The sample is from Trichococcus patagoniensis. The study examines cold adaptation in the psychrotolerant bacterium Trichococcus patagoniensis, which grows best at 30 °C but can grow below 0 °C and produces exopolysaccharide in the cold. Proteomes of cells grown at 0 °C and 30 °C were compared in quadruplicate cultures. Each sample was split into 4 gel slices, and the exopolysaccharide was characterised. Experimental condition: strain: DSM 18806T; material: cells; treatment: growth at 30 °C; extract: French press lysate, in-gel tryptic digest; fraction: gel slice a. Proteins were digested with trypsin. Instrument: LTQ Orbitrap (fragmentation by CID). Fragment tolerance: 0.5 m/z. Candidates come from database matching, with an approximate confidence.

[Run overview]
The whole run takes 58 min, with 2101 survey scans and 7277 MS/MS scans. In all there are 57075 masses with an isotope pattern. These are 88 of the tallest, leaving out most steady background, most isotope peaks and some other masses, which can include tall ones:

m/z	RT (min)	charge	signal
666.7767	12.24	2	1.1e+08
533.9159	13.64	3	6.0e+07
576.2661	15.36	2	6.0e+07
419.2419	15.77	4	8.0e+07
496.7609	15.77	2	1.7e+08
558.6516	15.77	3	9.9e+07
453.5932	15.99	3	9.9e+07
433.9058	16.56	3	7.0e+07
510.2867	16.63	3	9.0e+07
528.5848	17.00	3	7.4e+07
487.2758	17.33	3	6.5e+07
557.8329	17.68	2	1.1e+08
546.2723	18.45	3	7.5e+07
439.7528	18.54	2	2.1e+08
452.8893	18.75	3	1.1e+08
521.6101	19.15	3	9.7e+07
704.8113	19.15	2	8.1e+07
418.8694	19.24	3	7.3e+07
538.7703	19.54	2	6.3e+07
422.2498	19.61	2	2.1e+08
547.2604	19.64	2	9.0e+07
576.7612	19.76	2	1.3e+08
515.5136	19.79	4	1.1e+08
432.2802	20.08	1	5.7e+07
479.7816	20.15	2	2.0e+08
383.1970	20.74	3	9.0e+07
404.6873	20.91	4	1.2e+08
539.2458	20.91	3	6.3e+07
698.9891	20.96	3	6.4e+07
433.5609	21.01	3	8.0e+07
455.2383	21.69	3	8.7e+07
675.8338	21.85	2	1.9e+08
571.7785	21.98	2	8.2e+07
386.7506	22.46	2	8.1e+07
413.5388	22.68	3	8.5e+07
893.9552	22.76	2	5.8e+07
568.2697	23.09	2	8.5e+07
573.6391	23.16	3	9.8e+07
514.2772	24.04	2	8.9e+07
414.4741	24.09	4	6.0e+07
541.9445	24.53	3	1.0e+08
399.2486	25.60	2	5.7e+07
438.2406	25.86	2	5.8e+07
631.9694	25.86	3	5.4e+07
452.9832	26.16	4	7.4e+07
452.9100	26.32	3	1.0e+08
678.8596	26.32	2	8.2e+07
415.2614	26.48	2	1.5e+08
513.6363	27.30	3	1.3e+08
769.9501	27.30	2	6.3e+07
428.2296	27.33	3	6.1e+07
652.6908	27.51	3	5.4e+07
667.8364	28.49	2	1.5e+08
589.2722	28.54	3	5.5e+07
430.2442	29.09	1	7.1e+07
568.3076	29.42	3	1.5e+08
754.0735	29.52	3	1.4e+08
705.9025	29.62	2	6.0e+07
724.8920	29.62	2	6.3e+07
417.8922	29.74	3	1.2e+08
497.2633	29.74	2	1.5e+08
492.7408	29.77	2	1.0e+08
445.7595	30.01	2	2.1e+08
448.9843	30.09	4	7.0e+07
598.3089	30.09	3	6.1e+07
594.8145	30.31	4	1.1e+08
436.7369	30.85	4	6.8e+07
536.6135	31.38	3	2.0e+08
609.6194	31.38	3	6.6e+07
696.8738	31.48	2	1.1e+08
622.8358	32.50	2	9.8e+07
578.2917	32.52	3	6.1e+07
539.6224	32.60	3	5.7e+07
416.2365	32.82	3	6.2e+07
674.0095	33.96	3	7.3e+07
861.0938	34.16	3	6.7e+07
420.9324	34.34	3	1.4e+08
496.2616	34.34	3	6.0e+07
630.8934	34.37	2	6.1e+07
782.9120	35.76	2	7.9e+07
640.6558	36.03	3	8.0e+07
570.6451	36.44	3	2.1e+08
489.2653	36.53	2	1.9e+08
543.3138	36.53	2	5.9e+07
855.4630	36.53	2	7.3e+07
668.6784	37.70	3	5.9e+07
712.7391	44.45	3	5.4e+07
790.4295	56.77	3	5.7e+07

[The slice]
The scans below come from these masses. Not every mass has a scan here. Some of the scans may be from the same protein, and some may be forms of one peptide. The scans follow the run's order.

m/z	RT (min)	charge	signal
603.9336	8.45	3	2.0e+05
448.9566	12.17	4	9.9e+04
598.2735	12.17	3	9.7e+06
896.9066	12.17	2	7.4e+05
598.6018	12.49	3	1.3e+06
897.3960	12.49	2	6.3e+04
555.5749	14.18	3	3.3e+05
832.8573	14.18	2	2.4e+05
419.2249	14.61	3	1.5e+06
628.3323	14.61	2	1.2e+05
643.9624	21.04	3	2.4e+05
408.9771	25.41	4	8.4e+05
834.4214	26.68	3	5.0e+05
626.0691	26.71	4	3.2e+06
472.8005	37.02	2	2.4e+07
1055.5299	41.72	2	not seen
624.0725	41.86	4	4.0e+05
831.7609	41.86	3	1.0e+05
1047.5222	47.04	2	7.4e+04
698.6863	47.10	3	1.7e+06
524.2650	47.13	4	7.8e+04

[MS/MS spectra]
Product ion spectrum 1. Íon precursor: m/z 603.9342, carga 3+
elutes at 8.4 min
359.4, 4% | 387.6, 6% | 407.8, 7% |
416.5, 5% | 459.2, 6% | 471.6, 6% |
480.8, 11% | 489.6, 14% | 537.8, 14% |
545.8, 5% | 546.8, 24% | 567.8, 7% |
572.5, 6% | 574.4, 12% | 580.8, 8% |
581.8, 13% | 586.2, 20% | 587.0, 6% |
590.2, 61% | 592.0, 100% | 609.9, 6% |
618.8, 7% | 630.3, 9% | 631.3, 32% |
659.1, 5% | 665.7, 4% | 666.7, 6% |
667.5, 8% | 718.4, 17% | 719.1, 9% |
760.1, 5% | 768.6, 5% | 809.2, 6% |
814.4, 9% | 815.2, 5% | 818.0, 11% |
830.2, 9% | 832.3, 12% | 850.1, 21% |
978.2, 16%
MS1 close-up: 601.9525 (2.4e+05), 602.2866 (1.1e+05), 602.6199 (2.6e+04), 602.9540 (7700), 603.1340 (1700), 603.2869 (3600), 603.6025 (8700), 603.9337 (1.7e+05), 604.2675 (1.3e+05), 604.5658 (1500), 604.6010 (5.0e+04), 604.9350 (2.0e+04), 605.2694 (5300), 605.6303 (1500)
Annotation:
574.4 → y5
631.3 → y6
718.4 → y7
850.1 → b7
978.2 → b8
489.6 → b8^2
590.2 → b10^2
618.8 → b11^2
407.8 → y8-18^2
586.2 → b5-18
480.8 → y9^2 or b8-18^2
667.5 → b12-18^2 or y12^2
832.3 → y8 or b7-18
587.0 → b5-18 iso1
Likeliest peptide: KAEM(ox)QDMQNSGN(deam)GQVR
Match probability: 90%
Other candidates: nothing close
Source protein: Large ribosomal subunit assembly factor BipA (bipA, A0A2T5IRC9)

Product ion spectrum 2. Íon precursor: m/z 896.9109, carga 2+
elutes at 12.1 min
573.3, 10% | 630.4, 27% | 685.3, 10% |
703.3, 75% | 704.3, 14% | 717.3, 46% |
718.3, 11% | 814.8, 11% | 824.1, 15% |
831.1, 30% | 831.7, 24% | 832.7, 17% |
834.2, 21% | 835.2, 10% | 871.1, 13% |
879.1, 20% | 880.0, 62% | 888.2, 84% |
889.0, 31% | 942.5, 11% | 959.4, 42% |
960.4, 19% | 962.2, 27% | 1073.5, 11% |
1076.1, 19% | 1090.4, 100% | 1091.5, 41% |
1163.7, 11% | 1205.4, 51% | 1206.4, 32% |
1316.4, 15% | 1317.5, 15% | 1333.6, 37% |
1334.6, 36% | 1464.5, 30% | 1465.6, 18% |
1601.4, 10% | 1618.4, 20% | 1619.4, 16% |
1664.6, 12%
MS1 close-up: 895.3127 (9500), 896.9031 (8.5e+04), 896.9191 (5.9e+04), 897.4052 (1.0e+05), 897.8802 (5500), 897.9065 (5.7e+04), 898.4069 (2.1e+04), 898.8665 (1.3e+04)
Annotation:
573.3 → y5
630.4 → y6
717.3 → y7
831.1 → y8
959.4 → y9
1090.4 → y10
1205.4 → y11
1333.6 → y12
1464.5 → y13
1664.6 → y15
703.3 → b6
834.2 → b7
962.2 → b8
1073.5 → y10-17
685.3 → b6-18
1317.5 → b12-17
1316.4 → b12-18 or y12-17
888.2 → precursor-18^2
704.3 → b6 iso1
718.3 → y7 iso1
835.2 → b7 iso1
960.4 → y9 iso1
1091.5 → y10 iso1
1206.4 → y11 iso1
1334.6 → y12 iso1
1465.6 → y13 iso1
Likeliest peptide: KAEMQDMQNSGNGQVR
Match probability: 99%
Other candidates: nothing close
Source protein: Large ribosomal subunit assembly factor BipA (bipA, A0A2T5IRC9)

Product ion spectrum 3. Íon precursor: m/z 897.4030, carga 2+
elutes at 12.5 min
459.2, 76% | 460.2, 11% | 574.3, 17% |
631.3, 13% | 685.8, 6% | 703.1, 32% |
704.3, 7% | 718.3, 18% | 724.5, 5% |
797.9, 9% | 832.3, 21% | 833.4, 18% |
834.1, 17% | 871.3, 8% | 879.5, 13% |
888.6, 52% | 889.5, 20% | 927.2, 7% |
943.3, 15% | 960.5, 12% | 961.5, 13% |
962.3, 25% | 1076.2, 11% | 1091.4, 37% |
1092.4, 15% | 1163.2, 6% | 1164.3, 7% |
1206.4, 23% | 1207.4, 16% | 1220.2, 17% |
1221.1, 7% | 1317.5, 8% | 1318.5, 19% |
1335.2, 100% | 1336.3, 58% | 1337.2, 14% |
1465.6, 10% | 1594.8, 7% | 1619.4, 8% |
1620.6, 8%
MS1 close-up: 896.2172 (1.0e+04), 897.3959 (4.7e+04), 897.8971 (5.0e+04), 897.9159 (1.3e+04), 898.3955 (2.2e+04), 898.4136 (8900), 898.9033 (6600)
Relative to scan 1, this peptide measures about 15.99 Da lighter. Recurring here: scan 1's y5, y6 and y7. Moved by the same mass: that scan's b8 to 962.3.
Annotation:
459.2 → y4
574.3 → y5
631.3 → y6
718.3 → y7
832.3 → y8
960.5 → y9
1091.4 → y10
1206.4 → y11
1465.6 → y13
1594.8 → y14
797.9 → y14^2
703.1 → b6
962.3 → b8
1076.2 → b9
1163.2 → b10
1220.2 → b11
1335.2 → b12
1619.4 → b15
943.3 → y9-17
1318.5 → b12-17
1317.5 → b12-18 or y12-17
888.6 → precursor-18^2
704.3 → b6 iso1
1092.4 → y10 iso1
1207.4 → y11 iso1
1221.1 → b11 iso1
1336.3 → b12 iso1
1620.6 → b15 iso1
Likeliest peptide: KAEMQDMQNSGN(deam)GQVR
Match probability: 98%
Other candidates: nothing close
Source protein: Large ribosomal subunit assembly factor BipA (bipA, A0A2T5IRC9)

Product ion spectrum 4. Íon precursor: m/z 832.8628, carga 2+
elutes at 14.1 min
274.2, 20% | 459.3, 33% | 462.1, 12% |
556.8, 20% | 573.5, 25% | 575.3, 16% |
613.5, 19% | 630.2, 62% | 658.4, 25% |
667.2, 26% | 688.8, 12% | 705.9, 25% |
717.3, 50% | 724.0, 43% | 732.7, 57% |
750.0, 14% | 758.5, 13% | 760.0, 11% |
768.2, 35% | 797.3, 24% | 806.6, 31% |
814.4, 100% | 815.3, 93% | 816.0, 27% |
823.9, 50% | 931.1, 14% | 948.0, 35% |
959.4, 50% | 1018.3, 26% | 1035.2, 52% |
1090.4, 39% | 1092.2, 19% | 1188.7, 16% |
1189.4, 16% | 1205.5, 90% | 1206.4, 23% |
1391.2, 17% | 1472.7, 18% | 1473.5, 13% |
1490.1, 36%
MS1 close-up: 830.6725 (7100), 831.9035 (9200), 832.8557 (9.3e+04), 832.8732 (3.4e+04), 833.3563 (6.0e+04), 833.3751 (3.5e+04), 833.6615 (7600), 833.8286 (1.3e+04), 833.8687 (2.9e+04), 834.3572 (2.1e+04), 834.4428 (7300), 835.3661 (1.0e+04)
Against scan 2, the neutral mass is about 128.10 Da lighter. Recurring here: scan 2's y5, y6, y7, y9, y10 and y11. Moved by the same mass: that scan's b6 to 575.3 (b5 here).
Annotation:
274.2 → y2
459.3 → y4
573.5 → y5
630.2 → y6
717.3 → y7
959.4 → y9
1090.4 → y10
1205.5 → y11
667.2 → y12^2
732.7 → y13^2
797.3 → y14^2
575.3 → b5
814.4 → y8-17
658.4 → y12-18^2
1018.3 → b9-17
1189.4 → b11-17
823.9 → precursor-18^2
Likeliest peptide: AEMQDMQNSGNGQVR
Match probability: 99%
Other candidates: nothing close
Source protein: Large ribosomal subunit assembly factor BipA (bipA, A0A2T5IRC9)

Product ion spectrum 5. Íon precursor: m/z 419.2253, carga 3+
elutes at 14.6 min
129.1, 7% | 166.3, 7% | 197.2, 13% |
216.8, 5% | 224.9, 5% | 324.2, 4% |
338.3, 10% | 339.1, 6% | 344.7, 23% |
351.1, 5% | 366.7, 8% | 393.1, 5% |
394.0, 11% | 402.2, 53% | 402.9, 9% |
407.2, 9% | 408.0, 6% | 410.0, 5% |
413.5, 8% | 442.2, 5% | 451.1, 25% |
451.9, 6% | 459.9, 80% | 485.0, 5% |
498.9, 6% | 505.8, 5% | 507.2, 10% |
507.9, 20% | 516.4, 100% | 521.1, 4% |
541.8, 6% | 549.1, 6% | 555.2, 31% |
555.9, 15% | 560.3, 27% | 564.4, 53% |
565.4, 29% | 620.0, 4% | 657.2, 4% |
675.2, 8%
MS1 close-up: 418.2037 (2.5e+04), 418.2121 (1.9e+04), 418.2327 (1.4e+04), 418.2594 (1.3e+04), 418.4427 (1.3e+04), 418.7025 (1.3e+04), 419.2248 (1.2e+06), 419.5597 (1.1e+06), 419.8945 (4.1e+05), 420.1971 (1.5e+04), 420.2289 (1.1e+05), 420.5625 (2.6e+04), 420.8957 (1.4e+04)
Annotation:
216.8 → y3^2
675.2 → y5
402.2 → y6^2
459.9 → y7^2
516.4 → y8^2
344.7 → y8^3
555.2 → b9^2
129.1 → y1-18
197.2 → a2
338.3 → b3 or y5^2
413.5 → precursor-18^3
Likeliest peptide: (pyro)-QILDKNEREK
Match probability: 99%
Other candidates: nothing close
Source protein: Large ribosomal subunit assembly factor BipA (bipA, A0A2T5IRC9)

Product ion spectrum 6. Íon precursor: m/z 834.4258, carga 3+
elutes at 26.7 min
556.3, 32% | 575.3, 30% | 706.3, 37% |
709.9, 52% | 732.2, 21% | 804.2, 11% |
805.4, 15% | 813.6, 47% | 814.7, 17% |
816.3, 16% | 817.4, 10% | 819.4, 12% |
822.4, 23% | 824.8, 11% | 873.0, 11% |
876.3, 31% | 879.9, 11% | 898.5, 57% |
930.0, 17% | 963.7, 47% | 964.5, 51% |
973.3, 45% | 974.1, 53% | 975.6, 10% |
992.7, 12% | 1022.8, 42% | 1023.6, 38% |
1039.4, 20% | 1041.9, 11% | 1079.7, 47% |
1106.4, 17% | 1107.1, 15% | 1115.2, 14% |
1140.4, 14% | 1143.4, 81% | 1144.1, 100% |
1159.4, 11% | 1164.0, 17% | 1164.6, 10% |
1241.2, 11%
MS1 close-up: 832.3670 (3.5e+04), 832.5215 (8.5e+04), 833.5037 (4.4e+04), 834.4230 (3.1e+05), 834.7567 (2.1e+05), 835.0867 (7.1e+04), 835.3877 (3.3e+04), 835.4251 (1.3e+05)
Annotation:
575.3 → y5
706.3 → y6
819.4 → y7
876.3 → y8
1039.4 → y9
1140.4 → y10
930.0 → y17^2
973.3 → y18^2
1022.8 → y19^2
1079.7 → y20^2
1115.2 → y21^2
1143.4 → y22^2
556.3 → b6
1159.4 → b12
813.6 → b16^2
898.5 → b18^2
963.7 → b19^2
992.7 → b20^2
1041.9 → b21^2
1164.0 → b23^2
732.2 → b15^2 or b22-18^3
Likeliest peptide: SKGALVSTETGKTTTYGIMGVEDR
Match probability: 99%
Other candidates: nothing close
Source protein: Large ribosomal subunit assembly factor BipA (bipA, A0A2T5IRC9)

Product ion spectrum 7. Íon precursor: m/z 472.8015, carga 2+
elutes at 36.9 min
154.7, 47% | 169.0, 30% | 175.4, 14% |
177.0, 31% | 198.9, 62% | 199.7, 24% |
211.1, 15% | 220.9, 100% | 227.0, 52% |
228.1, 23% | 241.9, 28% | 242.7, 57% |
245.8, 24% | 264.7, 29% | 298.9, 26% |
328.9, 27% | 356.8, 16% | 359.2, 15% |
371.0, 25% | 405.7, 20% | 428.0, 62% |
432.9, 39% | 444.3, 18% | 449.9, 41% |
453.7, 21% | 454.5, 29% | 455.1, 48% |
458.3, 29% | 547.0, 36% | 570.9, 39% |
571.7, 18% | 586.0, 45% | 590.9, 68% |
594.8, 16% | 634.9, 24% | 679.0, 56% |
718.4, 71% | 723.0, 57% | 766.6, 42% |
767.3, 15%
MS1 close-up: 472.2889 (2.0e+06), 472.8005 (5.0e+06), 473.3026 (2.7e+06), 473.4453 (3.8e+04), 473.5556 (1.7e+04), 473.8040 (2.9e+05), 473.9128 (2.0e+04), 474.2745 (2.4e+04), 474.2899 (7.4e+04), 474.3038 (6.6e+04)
Annotation:
359.2 → y3
458.3 → y4
570.9 → y5
718.4 → y6
227.0 → b2
198.9 → a2
Likeliest peptide: IIFLVPSR
Match probability: 80%
Other candidates: other (prob. 20%)
Source protein: Large ribosomal subunit assembly factor BipA (bipA, A0A2T5IRC9), if the peptide is right

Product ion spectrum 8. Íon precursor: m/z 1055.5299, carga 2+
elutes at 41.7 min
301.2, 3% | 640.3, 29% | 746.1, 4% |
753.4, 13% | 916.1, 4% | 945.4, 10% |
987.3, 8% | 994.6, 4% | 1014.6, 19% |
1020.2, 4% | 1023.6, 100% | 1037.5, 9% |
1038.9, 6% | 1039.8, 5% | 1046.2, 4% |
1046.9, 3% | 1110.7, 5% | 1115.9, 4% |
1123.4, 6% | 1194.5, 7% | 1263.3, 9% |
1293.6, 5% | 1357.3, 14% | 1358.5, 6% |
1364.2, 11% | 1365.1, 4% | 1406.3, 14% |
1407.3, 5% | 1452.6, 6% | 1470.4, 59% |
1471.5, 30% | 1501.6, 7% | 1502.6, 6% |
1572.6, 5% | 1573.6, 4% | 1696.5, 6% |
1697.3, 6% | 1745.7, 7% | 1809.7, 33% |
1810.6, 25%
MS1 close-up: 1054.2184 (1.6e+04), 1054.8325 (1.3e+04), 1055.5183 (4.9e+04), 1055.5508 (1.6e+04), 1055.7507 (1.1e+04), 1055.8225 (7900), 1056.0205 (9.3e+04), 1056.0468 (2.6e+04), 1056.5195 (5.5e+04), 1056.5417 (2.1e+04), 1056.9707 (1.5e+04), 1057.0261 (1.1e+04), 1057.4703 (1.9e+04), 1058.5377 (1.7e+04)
Annotation:
640.3 → y6
753.4 → y7
916.1 → y8
987.3 → y9
1263.3 → y11
1364.2 → y12
1501.6 → y13
1572.6 → y14
945.4 → y17^2
746.1 → b7
1123.4 → b10
1194.5 → b11
1357.3 → b12
1470.4 → b13
1696.5 → b15
1809.7 → b16
1452.6 → b13-18
1046.2 → precursor-18^2
1358.5 → b12 iso1
1365.1 → y12 iso1
1471.5 → b13 iso1
1502.6 → y13 iso1
1573.6 → y14 iso1
1810.6 → b16 iso1
Likeliest peptide: GYGIM(ox)AHTFEAYLPELPGK
Match probability: 99%
Other candidates: nothing close
Source protein: Large ribosomal subunit assembly factor BipA (bipA, A0A2T5IRC9)

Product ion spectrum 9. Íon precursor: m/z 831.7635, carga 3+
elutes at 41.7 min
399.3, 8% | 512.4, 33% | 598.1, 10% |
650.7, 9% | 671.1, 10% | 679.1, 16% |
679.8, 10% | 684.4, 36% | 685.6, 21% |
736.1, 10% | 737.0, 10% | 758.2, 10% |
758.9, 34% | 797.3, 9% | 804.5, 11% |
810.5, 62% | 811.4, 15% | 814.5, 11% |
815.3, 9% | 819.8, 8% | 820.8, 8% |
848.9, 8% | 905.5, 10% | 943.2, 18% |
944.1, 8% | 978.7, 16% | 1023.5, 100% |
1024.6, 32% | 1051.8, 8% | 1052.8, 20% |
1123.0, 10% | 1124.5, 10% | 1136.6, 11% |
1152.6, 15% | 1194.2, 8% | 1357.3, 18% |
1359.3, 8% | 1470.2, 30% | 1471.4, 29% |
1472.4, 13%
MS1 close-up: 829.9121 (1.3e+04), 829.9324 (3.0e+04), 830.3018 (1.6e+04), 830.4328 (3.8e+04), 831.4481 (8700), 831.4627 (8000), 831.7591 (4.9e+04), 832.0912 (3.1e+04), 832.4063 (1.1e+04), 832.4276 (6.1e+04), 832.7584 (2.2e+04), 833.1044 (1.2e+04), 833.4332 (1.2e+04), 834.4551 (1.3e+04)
Annotation:
684.4 → y7
797.3 → y8
399.3 → y8^2
1023.5 → y10
1136.6 → y11
650.7 → y12^2
943.2 → y17^2
978.7 → y18^2
1051.8 → y19^2
598.1 → b11^2
679.1 → b12^2
736.1 → b13^2
848.9 → b15^2
905.5 → b16^2
512.4 → y10^2 or y5-18
685.6 → y7 iso1
1024.6 → y10 iso1
Likeliest peptide: GYGIM(ox)AHTFEAYLPELPGKIGGR
Match probability: 90%
Other candidates: nothing close
Source protein: Large ribosomal subunit assembly factor BipA (bipA, A0A2T5IRC9)

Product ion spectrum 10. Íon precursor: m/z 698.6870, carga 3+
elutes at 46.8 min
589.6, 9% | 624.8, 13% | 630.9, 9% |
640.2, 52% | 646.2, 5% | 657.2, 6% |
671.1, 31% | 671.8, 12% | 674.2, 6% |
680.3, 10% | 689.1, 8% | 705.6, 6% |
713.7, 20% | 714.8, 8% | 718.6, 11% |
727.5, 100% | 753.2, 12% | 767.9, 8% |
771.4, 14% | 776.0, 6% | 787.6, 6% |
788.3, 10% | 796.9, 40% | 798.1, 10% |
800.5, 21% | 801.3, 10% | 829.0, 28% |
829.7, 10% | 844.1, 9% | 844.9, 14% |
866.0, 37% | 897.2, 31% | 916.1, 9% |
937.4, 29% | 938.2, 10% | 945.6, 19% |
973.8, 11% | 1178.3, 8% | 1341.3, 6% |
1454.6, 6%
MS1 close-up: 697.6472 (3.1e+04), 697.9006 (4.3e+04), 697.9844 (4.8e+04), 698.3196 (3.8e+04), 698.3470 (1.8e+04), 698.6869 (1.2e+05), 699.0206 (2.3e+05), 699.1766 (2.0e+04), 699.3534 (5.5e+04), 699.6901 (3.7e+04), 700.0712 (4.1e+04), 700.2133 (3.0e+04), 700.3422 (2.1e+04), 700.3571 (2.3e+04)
Against scan 8, the neutral mass is about 16.01 Da lighter. The peaks in common include that scan's y6 and y7. Shifted by that mass: that scan's b11 to 1178.3, b13 to 1454.6.
Annotation:
640.2 → y6
753.2 → y7
1178.3 → b11
589.6 → b11^2
671.1 → b12^2
1454.6 → b13
727.5 → b13^2
897.2 → b16^2
Likeliest peptide: GYGIMAHTFEAYLPELPGK
Match probability: 90%
Other candidates: nothing close
Source protein: Large ribosomal subunit assembly factor BipA (bipA, A0A2T5IRC9)

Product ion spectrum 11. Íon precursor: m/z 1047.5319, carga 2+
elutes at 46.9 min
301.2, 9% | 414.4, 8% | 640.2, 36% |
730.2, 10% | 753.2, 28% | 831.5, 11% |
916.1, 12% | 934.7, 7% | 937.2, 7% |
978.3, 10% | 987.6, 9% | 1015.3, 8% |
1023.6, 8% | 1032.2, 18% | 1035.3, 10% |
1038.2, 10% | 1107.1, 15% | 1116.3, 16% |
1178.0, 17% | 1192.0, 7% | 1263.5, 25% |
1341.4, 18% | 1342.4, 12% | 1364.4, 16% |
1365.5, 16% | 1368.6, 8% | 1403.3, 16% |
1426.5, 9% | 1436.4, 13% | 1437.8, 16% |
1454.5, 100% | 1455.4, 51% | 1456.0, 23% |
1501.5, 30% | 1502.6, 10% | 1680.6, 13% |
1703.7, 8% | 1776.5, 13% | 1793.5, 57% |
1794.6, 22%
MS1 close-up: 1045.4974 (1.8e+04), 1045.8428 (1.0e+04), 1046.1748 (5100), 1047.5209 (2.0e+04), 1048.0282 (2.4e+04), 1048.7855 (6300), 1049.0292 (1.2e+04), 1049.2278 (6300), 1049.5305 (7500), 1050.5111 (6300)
The same neutral mass as scan 10, at another charge and at about the same time. The peaks in common include that scan's b13, y6 and y7.
Annotation:
640.2 → y6
753.2 → y7
916.1 → y8
1116.3 → y10
1263.5 → y11
1364.4 → y12
1501.5 → y13
1703.7 → y15
937.2 → y17^2
730.2 → b7
978.3 → b9
1107.1 → b10
1341.4 → b12
1454.5 → b13
1680.6 → b15
1793.5 → b16
1436.4 → b13-18
1426.5 → a13
1038.2 → precursor-18^2
1342.4 → b12 iso1
1365.5 → y12 iso1
1455.4 → b13 iso1
1502.6 → y13 iso1
1794.6 → b16 iso1
Likeliest peptide: GYGIMAHTFEAYLPELPGK
Match probability: 99%
Other candidates: nothing close
Source protein: Large ribosomal subunit assembly factor BipA (bipA, A0A2T5IRC9)

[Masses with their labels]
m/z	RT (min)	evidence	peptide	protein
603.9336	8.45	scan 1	KAEM(ox)QDMQNSGN(deam)GQVR	bipA
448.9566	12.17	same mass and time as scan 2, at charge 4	KAEMQDMQNSGNGQVR	bipA
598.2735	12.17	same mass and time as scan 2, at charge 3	KAEMQDMQNSGNGQVR	bipA
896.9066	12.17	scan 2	KAEMQDMQNSGNGQVR	bipA
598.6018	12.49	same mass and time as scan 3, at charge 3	KAEMQDMQNSGN(deam)GQVR	bipA
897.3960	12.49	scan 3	KAEMQDMQNSGN(deam)GQVR	bipA
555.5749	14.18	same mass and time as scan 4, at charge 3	AEMQDMQNSGNGQVR	bipA
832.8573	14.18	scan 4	AEMQDMQNSGNGQVR	bipA
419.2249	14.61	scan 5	(pyro)-QILDKNEREK	bipA
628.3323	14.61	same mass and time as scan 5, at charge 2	(pyro)-QILDKNEREK	bipA
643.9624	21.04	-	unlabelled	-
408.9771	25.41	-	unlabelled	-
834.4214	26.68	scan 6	SKGALVSTETGKTTTYGIMGVEDR	bipA
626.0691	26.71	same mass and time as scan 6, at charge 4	SKGALVSTETGKTTTYGIMGVEDR	bipA
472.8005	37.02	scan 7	IIFLVPSR (uncertain)	bipA, if the peptide is right
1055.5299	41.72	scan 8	GYGIM(ox)AHTFEAYLPELPGK	bipA
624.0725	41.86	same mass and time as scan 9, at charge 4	GYGIM(ox)AHTFEAYLPELPGKIGGR	bipA
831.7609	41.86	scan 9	GYGIM(ox)AHTFEAYLPELPGKIGGR	bipA
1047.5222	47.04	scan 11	GYGIMAHTFEAYLPELPGK	bipA
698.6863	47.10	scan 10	GYGIMAHTFEAYLPELPGK	bipA
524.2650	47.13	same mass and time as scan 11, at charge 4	GYGIMAHTFEAYLPELPGK	bipA

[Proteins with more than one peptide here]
- Scans 1, 2, 3, 4, 5, 6, 8, 9, 10 and 11: 6 peptides of Large ribosomal subunit assembly factor BipA (bipA, A0A2T5IRC9). These scans cover residues 427-442, 465-511 and 594-603 of its 612 residues. Scan 7 may belong here too.